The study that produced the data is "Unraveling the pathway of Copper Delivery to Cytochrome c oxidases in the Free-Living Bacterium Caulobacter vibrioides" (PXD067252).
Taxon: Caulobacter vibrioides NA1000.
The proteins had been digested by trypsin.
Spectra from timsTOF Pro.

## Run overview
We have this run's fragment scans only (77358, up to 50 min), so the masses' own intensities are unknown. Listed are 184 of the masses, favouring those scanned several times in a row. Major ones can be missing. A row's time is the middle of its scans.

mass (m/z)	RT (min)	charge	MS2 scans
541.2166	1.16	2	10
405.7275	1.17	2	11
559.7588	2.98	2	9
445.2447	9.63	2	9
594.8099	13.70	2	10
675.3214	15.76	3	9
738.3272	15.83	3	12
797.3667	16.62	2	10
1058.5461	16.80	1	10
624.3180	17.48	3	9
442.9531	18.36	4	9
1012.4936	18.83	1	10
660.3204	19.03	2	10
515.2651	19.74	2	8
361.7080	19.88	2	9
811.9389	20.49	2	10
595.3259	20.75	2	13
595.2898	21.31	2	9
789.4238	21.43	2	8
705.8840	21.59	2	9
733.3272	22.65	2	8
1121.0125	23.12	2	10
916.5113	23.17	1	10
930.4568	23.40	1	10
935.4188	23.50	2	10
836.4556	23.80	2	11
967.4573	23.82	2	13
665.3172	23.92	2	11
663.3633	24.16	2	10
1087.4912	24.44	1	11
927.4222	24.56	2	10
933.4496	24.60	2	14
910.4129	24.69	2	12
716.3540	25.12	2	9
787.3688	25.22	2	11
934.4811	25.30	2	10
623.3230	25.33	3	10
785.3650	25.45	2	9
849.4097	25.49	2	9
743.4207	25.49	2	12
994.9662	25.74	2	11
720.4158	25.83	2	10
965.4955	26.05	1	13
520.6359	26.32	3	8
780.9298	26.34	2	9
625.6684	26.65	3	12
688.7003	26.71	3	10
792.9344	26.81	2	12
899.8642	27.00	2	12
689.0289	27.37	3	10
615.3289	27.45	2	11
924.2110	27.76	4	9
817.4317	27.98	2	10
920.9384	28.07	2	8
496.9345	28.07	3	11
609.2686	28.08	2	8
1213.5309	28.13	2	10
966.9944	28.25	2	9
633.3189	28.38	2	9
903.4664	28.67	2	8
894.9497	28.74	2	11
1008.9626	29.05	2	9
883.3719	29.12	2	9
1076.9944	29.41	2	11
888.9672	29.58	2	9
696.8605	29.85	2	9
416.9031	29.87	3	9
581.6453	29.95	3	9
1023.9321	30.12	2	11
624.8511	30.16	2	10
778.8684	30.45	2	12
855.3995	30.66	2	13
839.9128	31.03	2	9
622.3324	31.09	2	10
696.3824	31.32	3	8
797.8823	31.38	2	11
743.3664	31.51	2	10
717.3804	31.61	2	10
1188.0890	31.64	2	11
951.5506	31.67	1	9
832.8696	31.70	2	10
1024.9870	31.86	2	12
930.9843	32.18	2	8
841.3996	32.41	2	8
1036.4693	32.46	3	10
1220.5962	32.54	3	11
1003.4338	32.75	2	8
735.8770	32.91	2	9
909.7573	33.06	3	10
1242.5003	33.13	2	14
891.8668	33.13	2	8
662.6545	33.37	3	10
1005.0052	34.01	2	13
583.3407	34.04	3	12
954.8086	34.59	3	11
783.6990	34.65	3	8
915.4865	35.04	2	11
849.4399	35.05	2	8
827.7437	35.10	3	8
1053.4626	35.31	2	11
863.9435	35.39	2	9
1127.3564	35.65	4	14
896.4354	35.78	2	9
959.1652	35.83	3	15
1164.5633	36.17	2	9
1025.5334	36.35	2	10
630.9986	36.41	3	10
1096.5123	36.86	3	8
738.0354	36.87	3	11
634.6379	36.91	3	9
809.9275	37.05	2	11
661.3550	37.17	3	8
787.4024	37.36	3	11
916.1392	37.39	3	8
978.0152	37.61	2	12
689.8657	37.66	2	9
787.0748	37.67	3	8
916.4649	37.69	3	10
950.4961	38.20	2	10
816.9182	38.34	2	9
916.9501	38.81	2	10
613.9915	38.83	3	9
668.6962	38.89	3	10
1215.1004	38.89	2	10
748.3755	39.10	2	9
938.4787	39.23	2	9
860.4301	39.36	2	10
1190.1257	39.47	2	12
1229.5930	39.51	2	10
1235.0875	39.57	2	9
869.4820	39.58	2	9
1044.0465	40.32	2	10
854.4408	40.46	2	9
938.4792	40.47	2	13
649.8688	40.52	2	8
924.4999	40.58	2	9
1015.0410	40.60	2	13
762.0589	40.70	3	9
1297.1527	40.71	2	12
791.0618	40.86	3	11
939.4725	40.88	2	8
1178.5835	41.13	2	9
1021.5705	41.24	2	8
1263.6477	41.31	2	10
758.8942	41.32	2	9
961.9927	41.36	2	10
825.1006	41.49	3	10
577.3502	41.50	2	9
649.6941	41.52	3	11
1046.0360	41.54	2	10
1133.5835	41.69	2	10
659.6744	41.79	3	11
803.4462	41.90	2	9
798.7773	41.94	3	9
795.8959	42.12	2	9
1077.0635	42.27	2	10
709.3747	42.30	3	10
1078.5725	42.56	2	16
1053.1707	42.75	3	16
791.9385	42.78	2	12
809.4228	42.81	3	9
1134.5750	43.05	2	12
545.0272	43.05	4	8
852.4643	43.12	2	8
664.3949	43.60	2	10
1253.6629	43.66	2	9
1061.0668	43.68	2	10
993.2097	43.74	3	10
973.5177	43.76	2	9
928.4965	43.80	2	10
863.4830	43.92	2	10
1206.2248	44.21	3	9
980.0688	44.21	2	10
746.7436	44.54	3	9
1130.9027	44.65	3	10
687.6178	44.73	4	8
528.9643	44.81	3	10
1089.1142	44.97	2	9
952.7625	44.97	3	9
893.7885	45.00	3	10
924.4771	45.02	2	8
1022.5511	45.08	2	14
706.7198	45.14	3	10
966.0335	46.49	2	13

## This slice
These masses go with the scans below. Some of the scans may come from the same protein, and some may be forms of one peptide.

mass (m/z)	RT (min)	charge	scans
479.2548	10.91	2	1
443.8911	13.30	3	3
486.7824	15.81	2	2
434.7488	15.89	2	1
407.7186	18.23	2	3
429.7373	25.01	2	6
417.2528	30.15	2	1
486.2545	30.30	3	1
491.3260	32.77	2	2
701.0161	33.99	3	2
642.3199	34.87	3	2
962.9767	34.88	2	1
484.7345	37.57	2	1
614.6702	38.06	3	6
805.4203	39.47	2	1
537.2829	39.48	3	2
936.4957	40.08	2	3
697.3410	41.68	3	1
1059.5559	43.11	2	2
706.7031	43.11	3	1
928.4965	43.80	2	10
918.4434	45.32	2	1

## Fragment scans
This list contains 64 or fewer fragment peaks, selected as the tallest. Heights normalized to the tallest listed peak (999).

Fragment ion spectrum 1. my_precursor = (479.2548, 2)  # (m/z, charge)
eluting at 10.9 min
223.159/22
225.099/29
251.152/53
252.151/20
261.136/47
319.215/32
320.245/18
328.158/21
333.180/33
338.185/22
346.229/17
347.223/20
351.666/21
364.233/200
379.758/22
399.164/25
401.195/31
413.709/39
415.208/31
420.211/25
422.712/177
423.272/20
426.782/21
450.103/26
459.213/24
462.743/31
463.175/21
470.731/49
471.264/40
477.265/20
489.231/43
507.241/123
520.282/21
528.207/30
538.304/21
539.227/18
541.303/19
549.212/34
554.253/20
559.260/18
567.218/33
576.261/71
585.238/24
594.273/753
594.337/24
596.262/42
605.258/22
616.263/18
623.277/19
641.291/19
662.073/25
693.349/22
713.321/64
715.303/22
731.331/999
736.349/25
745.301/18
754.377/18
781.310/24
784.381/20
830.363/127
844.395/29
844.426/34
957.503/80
Peaks accounted for:
ion	m/z
HS internal	225.099
LH internal	251.152
y3	333.180
LHS internal	338.185
b3-H2O	346.229
b3	364.233
HSSS internal	399.164
y8-H2O++	413.709
y4	420.211
y8++	422.712
precursor-NH3++	470.731
y5-H2O	489.231
y5	507.241
b5-H2O	520.282
b5	538.304
y6-H2O	576.261
y6	594.273
y7-H2O	713.321
y7	731.331
b7-H2O	736.349
b7	754.377
y8	844.426
precursor	957.503
Peptide call: LLHSSSEGK
Confidence: 0.99

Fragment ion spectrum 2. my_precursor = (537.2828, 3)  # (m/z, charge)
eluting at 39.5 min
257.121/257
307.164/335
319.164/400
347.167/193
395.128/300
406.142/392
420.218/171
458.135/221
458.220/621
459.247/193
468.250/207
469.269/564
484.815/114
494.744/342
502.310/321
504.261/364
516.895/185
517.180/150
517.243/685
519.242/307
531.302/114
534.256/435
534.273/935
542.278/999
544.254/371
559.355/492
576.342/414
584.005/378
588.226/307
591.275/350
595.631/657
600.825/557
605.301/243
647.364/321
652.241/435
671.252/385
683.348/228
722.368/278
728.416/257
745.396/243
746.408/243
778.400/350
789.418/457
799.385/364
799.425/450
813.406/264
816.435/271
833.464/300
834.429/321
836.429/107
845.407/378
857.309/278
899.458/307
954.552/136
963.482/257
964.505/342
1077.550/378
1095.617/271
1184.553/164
Peaks accounted for:
ion	m/z
y3	319.164
y4	420.218
y5-NH3	517.243
y5	534.256
y7	746.408
b8	963.482
Peptide call: LKDFWSSVLNTSGR
Confidence: 0.90

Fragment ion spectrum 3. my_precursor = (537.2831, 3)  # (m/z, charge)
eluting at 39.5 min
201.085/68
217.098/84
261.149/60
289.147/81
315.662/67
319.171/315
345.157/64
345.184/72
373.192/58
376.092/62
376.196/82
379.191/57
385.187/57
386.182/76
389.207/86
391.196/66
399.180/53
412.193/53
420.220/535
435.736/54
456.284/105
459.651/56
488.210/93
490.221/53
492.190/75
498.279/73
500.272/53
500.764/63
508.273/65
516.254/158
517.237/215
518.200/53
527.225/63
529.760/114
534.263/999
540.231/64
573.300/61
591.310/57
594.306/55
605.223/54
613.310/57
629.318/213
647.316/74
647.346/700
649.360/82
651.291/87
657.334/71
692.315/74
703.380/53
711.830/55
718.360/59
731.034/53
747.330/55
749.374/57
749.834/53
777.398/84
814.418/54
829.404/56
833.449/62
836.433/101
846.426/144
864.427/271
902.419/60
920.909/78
Same precursor as scan 2 and at about the same time. The peaks in common include scan 2's y3, y4 and y5.
Peaks accounted for:
ion	m/z
y6-NH3++	315.662
y3	319.171
KDF internal	391.196
y4	420.220
y5-H2O	516.254
y5-NH3	517.237
y5	534.263
y6	647.346
b13++	718.360
b6	777.398
y8	833.449
a7	836.433
b7-H2O	846.426
b7	864.427
Peptide call: LKDFWSSVLNTSGR
Confidence: 0.98

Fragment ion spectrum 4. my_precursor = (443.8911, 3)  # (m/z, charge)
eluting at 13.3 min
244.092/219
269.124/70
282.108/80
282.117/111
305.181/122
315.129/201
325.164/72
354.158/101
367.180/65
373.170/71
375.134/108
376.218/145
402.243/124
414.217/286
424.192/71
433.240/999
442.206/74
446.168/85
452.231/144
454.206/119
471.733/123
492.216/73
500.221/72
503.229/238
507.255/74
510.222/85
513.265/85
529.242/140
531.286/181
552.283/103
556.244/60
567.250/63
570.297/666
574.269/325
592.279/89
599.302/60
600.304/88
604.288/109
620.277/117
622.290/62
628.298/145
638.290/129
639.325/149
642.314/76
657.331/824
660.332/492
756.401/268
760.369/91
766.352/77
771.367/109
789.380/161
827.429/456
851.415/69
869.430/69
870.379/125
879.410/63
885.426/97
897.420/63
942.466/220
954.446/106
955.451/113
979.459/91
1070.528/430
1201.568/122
Peaks accounted for:
ion	m/z
GAD internal	244.092
SHG internal	282.117
y3	305.181
GADA internal	315.129
DAVS internal	373.170
MGAD internal	375.134
y4	376.218
y9++	414.217
y5	433.240
y10++	471.733
b5	503.229
y11++	507.255
y6-H2O	552.283
y6	570.297
b6	574.269
b13++	592.279
y7-H2O	639.325
y7	657.331
y8	756.401
b8	760.369
y9	827.429
a9	869.430
b9-H2O	879.410
b9	897.420
y10	942.466
b10	954.446
b10 iso1	955.451
y12	1070.528
y13	1201.568
Peptide call: KMGADAVSHGATGK
Confidence: 0.99

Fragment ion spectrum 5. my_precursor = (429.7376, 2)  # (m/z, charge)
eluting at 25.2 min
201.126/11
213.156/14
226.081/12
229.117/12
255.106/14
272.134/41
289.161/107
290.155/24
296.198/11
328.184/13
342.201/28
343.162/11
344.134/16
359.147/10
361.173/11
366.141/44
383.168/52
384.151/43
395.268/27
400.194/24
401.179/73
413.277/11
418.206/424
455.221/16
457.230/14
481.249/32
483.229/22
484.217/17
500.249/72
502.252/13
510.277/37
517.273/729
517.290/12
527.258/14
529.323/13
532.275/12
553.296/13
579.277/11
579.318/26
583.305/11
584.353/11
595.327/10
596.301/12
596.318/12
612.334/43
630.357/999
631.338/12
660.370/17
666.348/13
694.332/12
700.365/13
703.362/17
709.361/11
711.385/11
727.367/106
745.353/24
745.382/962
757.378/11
Peaks accounted for:
ion	m/z
a2	201.126
b2	229.117
y2-NH3	272.134
y2	289.161
DLV internal	328.184
b3	342.201
VEN internal	343.162
y3-H2O	400.194
y3-NH3	401.179
y3	418.206
DLVE internal	457.230
y4-NH3	500.249
y4	517.273
y5	630.357
b6-H2O	666.348
y6-H2O	727.367
y6	745.382
Peptide call: LDLVENR
Confidence: 0.99

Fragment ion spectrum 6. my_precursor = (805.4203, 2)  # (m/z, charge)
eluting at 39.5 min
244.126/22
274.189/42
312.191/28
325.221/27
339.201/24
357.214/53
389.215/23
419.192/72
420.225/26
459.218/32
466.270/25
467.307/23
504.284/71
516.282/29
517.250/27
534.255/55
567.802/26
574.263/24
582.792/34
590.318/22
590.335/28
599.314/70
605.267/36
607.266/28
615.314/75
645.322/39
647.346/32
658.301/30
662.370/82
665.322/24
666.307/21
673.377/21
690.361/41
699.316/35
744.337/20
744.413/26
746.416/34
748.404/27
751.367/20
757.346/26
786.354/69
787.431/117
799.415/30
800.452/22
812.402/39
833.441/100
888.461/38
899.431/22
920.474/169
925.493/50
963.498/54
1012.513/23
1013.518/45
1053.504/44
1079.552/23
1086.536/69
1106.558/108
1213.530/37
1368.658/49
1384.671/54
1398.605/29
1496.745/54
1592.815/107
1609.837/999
Same neutral mass as scan 2, in a different charge state and at about the same time. Recurring here: that scan's b8, y4, y5 and y7.
Peaks accounted for:
ion	m/z
b3-H2O	339.201
b3	357.214
y4	420.225
b4	504.284
y5	534.255
y6	647.346
a5	662.370
b5	690.361
y7	746.416
y8	833.441
y9	920.474
b8	963.498
y10	1106.558
y12	1368.658
y13	1496.745
precursor	1609.837
Peptide call: LKDFWSSVLNTSGR
Confidence: 0.99

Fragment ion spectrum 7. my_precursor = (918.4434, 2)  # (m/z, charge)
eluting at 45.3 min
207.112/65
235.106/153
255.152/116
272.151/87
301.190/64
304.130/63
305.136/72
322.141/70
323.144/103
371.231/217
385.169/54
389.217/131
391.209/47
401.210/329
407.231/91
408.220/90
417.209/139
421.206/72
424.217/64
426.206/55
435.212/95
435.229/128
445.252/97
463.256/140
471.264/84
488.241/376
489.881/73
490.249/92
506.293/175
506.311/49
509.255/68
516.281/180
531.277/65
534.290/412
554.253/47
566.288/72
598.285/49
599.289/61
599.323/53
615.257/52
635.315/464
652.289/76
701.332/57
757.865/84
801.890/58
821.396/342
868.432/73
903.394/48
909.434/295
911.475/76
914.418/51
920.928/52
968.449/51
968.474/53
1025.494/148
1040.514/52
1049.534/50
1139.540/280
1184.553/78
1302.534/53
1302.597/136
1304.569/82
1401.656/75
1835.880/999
Peaks accounted for:
ion	m/z
a2	207.112
b2	235.106
b3-H2O	304.130
b3	322.141
ASLV internal	371.231
y3	401.210
a4	407.231
b4-H2O	417.209
b4	435.229
SLVY internal	463.256
y4	488.241
b5-H2O	516.281
b5	534.290
y5	635.315
y11++	701.332
y12++	757.865
y6	821.396
b8	868.432
precursor-H2O++	909.434
y7	968.474
y8	1025.494
y9	1139.540
b10-NH3	1184.553
y10	1302.597
y11	1401.656
precursor	1835.880
Peptide call: YASLVYNGFWFSPER
Confidence: 0.99

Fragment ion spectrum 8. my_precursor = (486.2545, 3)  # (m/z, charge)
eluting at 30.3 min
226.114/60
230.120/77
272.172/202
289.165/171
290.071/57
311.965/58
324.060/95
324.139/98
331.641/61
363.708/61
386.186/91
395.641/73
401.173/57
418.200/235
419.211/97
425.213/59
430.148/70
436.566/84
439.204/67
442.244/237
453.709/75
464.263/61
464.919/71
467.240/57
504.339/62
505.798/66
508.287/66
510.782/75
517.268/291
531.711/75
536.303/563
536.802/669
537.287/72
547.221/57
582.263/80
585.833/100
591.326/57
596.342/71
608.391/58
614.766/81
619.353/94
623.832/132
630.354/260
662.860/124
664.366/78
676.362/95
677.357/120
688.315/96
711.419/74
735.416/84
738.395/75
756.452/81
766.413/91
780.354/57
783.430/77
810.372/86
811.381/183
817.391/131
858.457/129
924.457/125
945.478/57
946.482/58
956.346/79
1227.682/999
Compared with scan 5, the neutral mass is about 598.28 Da heavier. Shared peaks include that scan's y2, y3, y4 and y5.
Peaks accounted for:
ion	m/z
y2	289.165
y3-NH3	401.173
y3	418.200
y4	517.268
y9++	536.303
y9++ iso1	536.802
b6-NH3	582.263
y10++	585.833
y5	630.354
y12-NH3++	662.860
b8-NH3	810.372
y7	858.457
y11	1227.682
Peptide call: DNGVGRLDLVENR
Confidence: 0.99

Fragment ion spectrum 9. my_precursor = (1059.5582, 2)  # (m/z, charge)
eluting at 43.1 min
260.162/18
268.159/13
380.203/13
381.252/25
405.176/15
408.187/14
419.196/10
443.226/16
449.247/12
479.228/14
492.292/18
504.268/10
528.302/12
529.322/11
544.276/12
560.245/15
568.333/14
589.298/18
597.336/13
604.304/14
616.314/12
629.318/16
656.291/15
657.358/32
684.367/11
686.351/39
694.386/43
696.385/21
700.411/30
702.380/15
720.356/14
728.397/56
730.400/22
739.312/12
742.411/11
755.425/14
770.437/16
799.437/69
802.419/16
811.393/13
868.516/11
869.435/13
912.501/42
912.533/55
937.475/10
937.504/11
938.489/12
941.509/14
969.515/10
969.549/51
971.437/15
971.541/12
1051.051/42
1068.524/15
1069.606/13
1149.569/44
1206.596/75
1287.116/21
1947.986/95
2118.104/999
Peaks accounted for:
ion	m/z
b4	381.252
FEAA internal	419.196
y5	597.336
b6	657.358
y6	694.386
b7	728.397
b8	799.437
y16++	869.435
b9	912.533
y8	937.475
b10	969.549
precursor-NH3++	1051.051
y10	1149.569
y11	1206.596
y18	1947.986
precursor	2118.104
Peptide call: LGPIFEAAIGPDGWPEHLAK
Confidence: 0.99

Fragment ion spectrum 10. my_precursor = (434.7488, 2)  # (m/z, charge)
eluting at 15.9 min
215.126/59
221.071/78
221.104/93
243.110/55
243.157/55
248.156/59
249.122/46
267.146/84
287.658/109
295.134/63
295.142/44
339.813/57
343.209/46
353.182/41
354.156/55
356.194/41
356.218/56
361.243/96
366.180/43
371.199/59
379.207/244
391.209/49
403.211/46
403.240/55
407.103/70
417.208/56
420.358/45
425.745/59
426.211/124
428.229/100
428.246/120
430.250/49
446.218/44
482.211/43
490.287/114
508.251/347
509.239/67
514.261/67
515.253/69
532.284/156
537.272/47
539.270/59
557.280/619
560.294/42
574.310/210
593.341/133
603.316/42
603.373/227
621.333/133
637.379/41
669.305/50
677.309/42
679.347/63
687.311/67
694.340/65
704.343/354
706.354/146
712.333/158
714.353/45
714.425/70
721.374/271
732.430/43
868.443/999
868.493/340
Peaks accounted for:
ion	m/z
y2	248.156
b6-NH3++	353.182
y3	361.243
b3	379.207
precursor-H2O++	425.745
y4	490.287
b4	508.251
a5	593.341
b5-H2O	603.316
y5	603.373
b5	621.333
Peptide call: HQIQ[Deamidated]ITK
Confidence: 0.90

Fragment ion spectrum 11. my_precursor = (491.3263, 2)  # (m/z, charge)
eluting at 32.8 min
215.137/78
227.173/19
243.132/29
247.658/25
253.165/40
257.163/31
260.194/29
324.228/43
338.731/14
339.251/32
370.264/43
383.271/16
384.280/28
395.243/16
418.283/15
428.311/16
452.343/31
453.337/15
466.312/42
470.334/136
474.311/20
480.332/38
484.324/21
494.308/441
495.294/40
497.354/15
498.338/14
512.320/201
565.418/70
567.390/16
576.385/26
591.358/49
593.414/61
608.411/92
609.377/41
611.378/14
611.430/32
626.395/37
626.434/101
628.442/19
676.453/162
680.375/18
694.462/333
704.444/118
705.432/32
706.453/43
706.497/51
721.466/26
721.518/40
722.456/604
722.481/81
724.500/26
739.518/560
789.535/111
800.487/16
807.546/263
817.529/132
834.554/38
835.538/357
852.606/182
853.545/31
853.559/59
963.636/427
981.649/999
Peaks accounted for:
ion	m/z
a2	215.137
LL internal	227.173
b2	243.132
b4-H2O++	247.658
y2	260.194
PLL internal	324.228
y6++	370.264
y4	470.334
LLRP internal	480.332
a4	484.324
b4-H2O	494.308
b4-NH3	495.294
b4	512.320
b5-H2O	591.358
b5	609.377
y5	626.434
a6	694.462
b6-H2O	704.444
b6-NH3	705.432
b6	722.456
y6	739.518
a7	807.546
b7-H2O	817.529
b7	835.538
y7	852.606
precursor	981.649
Peptide call: ELLRPLLK
Confidence: 0.99

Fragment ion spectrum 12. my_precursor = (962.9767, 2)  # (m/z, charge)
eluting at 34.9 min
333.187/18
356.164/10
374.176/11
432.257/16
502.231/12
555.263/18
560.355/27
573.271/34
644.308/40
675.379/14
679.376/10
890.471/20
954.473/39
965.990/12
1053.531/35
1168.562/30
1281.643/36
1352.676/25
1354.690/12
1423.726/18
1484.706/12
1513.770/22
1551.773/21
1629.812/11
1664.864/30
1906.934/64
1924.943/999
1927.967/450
Peaks accounted for:
ion	m/z
y3	333.187
b3-H2O	356.164
b3	374.176
y4	432.257
b4	502.231
b5-H2O	555.263
y5	560.355
b5	573.271
b6	644.308
y6	675.379
y8	890.471
precursor-NH3++	954.473
y9	1053.531
y10	1168.562
y11	1281.643
y12	1352.676
y13	1423.726
y14	1551.773
y15	1664.864
precursor	1924.943
Peptide call: EMLQAAIDYSQDKVTGR
Confidence: 0.99

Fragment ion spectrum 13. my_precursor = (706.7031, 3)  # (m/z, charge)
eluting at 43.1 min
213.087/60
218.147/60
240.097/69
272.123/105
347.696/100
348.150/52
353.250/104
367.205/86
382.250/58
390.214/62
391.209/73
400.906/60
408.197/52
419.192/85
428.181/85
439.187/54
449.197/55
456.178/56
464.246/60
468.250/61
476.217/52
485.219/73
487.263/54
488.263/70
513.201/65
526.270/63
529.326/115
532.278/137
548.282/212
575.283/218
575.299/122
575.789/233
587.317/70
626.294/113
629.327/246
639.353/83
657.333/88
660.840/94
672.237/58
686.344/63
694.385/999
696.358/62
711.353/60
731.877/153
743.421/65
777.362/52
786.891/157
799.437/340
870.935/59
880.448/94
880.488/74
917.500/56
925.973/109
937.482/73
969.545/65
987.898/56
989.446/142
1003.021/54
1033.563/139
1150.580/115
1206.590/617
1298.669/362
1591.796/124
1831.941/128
The same neutral mass as scan 9, in a different charge state and at about the same time. Shared peaks include that scan's b8, b10, y6, y8 and y11.
Peaks accounted for:
ion	m/z
y2	218.147
EAA internal	272.123
y6++	347.696
FEAA internal	419.192
PEHLA internal	548.282
y10++	575.283
y10++ iso1	575.789
PIFEAA internal	629.327
b6-H2O	639.353
y6	694.385
y15-H2O++	786.891
b8	799.437
y17++	925.973
y8	937.482
b10	969.545
y19++	1003.021
y11	1206.590
Peptide call: LGPIFEAAIGPDGWPEHLAK
Confidence: 0.90

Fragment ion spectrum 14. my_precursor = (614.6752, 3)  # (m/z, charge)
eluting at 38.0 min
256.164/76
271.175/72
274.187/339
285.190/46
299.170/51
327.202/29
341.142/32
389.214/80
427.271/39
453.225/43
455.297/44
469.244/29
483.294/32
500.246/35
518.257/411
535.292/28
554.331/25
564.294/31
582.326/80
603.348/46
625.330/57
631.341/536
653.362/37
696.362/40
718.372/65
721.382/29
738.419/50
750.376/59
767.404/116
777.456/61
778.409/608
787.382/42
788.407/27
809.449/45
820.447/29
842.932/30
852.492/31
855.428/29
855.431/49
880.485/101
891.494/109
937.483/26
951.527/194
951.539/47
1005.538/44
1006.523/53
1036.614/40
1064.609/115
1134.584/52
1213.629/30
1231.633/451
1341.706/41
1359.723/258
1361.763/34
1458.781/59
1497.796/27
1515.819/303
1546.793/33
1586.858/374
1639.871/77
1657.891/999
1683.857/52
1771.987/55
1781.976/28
Peaks accounted for:
ion	m/z
b3	256.164
y2	274.187
GVK internal	285.190
AAGV internal	299.170
b4	327.202
y3	389.214
a6	455.297
KPEN internal	469.244
b6	483.294
y4-H2O	500.246
y4	518.257
y5	631.341
y12-NH3++	721.382
y6	778.409
y7	891.494
b10	951.527
y8	1005.538
a11	1036.614
b11	1064.609
y9	1134.584
y10-H2O	1213.629
y10	1231.633
y11-H2O	1341.706
y11	1359.723
y13-H2O	1497.796
y13	1515.819
y14	1586.858
y15-H2O	1639.871
y15	1657.891
Peptide call: ALAAGVKPENIFIEDVR
Confidence: 0.99

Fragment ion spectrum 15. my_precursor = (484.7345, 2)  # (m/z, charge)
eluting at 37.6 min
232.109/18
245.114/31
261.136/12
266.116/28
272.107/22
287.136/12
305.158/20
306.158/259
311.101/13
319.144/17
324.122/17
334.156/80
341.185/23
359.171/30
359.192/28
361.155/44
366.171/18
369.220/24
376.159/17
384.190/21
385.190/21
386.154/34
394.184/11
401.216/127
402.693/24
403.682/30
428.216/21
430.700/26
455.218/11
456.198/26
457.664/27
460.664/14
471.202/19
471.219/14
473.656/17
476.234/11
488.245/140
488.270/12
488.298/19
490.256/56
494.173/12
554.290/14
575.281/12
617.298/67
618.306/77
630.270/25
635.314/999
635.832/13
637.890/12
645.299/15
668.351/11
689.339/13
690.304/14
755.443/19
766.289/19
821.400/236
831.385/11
Compared with scan 7, the neutral mass is about 867.42 Da lighter. The peaks in common include scan 7's y3, y4, y5 and y6.
Peaks accounted for:
ion	m/z
y2-NH3	287.136
a2	306.158
b2	334.156
y3-NH3	384.190
y3	401.216
y6-NH3++	402.693
y4-NH3	471.219
y4	488.245
y5-H2O	617.298
y5	635.314
y6	821.400
Peptide call: FWFSPER
Confidence: 0.98

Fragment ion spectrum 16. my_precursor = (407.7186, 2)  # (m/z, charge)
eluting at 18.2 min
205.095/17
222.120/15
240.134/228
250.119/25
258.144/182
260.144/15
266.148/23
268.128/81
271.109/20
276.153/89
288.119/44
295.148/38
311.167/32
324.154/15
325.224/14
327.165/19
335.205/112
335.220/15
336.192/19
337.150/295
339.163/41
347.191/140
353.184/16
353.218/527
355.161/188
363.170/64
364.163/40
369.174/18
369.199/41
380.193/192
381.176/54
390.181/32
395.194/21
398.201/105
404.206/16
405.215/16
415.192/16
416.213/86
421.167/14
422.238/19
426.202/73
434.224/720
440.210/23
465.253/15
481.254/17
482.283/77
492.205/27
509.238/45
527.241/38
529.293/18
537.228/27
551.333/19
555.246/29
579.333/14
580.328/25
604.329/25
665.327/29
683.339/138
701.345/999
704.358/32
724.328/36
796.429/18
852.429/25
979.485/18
Peaks accounted for: -
Peptide call: unassigned

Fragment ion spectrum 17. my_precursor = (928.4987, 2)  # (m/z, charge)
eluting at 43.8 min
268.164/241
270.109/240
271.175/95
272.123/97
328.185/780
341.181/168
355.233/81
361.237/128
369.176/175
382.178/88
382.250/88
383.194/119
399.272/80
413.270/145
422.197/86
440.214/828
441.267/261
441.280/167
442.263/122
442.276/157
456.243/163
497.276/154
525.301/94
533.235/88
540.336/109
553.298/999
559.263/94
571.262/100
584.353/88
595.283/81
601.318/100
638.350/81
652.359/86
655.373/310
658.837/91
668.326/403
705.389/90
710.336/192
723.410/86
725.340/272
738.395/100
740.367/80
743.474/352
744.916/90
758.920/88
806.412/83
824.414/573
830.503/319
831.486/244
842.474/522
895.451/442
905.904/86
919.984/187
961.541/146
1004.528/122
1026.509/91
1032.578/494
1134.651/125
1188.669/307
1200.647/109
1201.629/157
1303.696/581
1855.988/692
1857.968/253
Peaks accounted for:
ion	m/z
PVA internal	268.164
b3	270.109
DGV internal	272.123
a4	341.181
b4	369.176
DPVA internal	383.194
b5-H2O	422.197
b5	440.214
a6	525.301
b6	553.298
y13++	652.359
b7	668.326
b8	725.340
y7	743.474
b9-H2O	806.412
b9	824.414
y8	830.503
y17++	842.474
b10	895.451
precursor-NH3++	919.984
y9	961.541
b11	1026.509
y10	1032.578
y12	1188.669
y13	1303.696
precursor	1855.988
Peptide call: GDPVAIDGVAMSPATLLTK
Confidence: 0.99

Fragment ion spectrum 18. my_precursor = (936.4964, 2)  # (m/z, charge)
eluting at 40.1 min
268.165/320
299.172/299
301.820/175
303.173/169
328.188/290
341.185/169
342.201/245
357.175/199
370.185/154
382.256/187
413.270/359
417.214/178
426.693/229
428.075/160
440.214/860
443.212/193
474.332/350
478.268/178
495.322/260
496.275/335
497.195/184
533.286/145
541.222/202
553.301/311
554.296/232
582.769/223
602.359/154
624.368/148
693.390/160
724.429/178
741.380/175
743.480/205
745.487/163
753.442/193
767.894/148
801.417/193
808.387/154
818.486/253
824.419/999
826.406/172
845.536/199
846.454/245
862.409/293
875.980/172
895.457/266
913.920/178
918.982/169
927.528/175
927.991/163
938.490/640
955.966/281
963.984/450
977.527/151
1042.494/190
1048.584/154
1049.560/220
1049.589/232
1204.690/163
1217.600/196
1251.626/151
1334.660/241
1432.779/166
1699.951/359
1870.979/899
Compared with scan 17, this peptide measures about 16.00 Da heavier. Shared peaks include scan 17's b5, b6, b9 and b10. Shifted by that mass: scan 17's b11 to 1042.494, y10 to 1048.584.
Peaks accounted for:
ion	m/z
PVA internal	268.165
b5	440.214
y4	474.332
b6	553.301
b9	824.419
b10	895.457
precursor-NH3++	927.991
b11	1042.494
y10	1048.584
b15-CH4SO	1334.660
y14	1432.779
y17	1699.951
Peptide call: GDPVAIDGVAM[Oxidation]SPATLLTK
Confidence: 0.90

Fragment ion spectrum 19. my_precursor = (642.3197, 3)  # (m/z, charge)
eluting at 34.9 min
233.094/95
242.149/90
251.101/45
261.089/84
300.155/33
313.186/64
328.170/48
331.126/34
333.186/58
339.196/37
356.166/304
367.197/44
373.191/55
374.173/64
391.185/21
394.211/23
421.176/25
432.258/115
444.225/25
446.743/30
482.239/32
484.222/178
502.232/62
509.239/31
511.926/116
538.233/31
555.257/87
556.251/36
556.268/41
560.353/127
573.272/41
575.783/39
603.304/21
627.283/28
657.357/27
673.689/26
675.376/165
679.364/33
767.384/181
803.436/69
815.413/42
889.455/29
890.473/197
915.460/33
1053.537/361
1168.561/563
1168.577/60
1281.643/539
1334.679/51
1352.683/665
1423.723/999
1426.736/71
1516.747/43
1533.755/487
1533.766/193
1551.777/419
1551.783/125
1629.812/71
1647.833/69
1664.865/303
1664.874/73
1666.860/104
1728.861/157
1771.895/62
Same neutral mass as scan 12, in a different charge state and at about the same time. Recurring here: scan 12's y8, y9, y10, y11, y12, y13, y14 and y15.
Peaks accounted for:
ion	m/z
a2	233.094
LQ internal	242.149
YS internal	251.101
b2	261.089
AID internal	300.155
LQA internal	313.186
SQD internal	331.126
y3	333.186
b3-H2O	356.166
MLQ internal	373.191
b3	374.173
y4	432.258
MLQA internal	444.225
b4-H2O	484.222
b4	502.232
b5-H2O	555.257
b5-NH3	556.251
y5	560.353
b5	573.272
y10-H2O++	575.783
b6-NH3	627.283
y6	675.376
y14-H2O++	767.384
y7	803.436
y16-H2O++	889.455
y8	890.473
y9	1053.537
y10	1168.561
y11	1281.643
y12-H2O	1334.679
y12	1352.683
y13	1423.723
y14-H2O	1533.766
y14	1551.777
y15-NH3	1647.833
y15	1664.865
Peptide call: EMLQAAIDYSQDKVTGR
Confidence: 0.99

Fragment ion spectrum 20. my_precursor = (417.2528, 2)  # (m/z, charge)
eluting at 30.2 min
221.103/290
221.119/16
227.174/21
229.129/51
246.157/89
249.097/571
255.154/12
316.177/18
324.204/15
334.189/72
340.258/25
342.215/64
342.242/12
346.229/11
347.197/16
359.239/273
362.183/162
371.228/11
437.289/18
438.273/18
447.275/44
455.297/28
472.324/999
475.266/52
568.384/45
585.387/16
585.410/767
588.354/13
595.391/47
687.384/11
Peaks accounted for: -
Peptide call: none found

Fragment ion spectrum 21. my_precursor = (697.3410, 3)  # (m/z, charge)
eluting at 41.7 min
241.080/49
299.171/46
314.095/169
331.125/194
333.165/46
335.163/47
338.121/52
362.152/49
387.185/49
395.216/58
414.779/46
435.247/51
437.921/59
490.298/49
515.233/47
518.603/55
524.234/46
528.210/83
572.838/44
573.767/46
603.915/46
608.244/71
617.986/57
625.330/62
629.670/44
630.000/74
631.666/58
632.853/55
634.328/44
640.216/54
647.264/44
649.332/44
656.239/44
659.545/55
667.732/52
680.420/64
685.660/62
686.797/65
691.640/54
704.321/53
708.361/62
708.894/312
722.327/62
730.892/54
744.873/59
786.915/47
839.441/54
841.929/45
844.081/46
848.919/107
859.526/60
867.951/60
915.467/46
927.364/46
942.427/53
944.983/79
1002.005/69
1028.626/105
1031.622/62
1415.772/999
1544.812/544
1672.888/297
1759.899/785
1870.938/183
Peaks accounted for:
ion	m/z
b3-NH3	314.095
b3	331.125
y7++	414.779
b5-H2O	528.210
y17++	1002.005
y12	1415.772
y13	1544.812
y14	1672.888
y15	1759.899
y16-NH3	1870.938
Peptide call: SDQSQEPTMEEILASIRR
Confidence: 0.90

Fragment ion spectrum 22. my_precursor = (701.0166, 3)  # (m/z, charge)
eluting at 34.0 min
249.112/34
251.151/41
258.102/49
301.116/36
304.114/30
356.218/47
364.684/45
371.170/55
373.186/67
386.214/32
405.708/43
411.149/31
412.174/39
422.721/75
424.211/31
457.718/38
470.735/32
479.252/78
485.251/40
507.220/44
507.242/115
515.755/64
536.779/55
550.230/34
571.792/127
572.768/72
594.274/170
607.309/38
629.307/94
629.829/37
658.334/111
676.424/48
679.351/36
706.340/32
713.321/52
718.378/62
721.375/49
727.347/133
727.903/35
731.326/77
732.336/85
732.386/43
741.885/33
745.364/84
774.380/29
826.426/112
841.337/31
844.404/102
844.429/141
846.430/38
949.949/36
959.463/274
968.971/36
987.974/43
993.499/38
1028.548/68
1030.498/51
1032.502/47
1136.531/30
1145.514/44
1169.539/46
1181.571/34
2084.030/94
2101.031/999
Compared with scan 1, the neutral mass is about 1143.53 Da heavier. Recurring here: scan 1's y5, y6 and y7.
Peaks accounted for:
ion	m/z
LH internal	251.151
DAN internal	301.116
SSE internal	304.114
b7++	373.186
b8++	422.721
y9-NH3++	470.735
y9++	479.252
y5	507.242
b10++	515.755
y11++	571.792
b11++	572.768
y6	594.274
b12++	629.307
b6	658.334
y7-H2O	713.321
b7-H2O	727.347
y7	731.326
b7	745.364
b8-H2O	826.426
y8	844.404
b8	844.429
b9	959.463
b19-H2O++	968.971
b10	1030.498
precursor	2101.031
Peptide call: RGEAPFSVDANLLHSSSEGK
Confidence: 0.99

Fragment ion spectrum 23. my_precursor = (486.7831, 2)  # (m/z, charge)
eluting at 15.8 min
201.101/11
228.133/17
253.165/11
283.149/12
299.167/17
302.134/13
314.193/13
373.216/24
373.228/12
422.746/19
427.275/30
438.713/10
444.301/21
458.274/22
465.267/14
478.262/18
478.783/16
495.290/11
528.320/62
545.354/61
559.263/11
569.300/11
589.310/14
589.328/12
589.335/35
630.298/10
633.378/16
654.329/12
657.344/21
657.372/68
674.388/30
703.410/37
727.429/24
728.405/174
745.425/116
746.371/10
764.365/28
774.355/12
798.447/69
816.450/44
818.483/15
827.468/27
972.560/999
Peaks accounted for: -
Peptide call: unknown

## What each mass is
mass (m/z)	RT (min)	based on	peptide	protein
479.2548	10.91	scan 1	LLHSSSEGK	argG
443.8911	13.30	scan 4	KMGADAVSHGATGK	argG
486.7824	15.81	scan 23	unknown	-
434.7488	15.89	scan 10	HQIQ[Deamidated]ITK	argG
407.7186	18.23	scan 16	unknown	-
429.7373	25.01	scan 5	LDLVENR	argG
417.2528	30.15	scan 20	unknown	-
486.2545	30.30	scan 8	DNGVGRLDLVENR	argG
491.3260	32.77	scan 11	ELLRPLLK	popZ
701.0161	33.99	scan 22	RGEAPFSVDANLLHSSSEGK	argG
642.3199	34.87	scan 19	EMLQAAIDYSQDKVTGR	argG
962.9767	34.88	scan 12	EMLQAAIDYSQDKVTGR	argG
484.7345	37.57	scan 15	FWFSPER	argG
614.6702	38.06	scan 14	ALAAGVKPENIFIEDVR	argG
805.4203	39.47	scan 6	LKDFWSSVLNTSGR	Truncated hemoglobin (A0A0H3CE28)
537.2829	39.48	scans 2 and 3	LKDFWSSVLNTSGR	Truncated hemoglobin (A0A0H3CE28)
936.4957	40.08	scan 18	GDPVAIDGVAM[Oxidation]SPATLLTK	argG
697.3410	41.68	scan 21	SDQSQEPTMEEILASIRR	popZ
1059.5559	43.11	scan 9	LGPIFEAAIGPDGWPEHLAK	Truncated hemoglobin (A0A0H3CE28)
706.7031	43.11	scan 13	LGPIFEAAIGPDGWPEHLAK	Truncated hemoglobin (A0A0H3CE28)
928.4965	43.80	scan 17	GDPVAIDGVAMSPATLLTK	argG
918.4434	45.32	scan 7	YASLVYNGFWFSPER	argG

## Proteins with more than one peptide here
- Scans 1, 4, 5, 7, 8, 10, 12, 14, 15, 17, 18, 19 and 22: 11 peptides of Argininosuccinate synthase (argG, B8GXL9). These scans cover residues 54-70, 113-126, 168-174, 177-196, 233-251, 258-270 and 315-346 of its 408 residues.
- Scans 2, 3, 6, 9 and 13: 2 peptides of Truncated hemoglobin (CCNA_03152, A0A0H3CE28). These scans cover residues 38-71 of its 137 residues.
- Scans 11 and 21: 2 peptides of Pole-organizing protein popZ (popZ, A0A0H3C7Y4). These scans cover residues 2-19 and 142-149 of its 177 residues.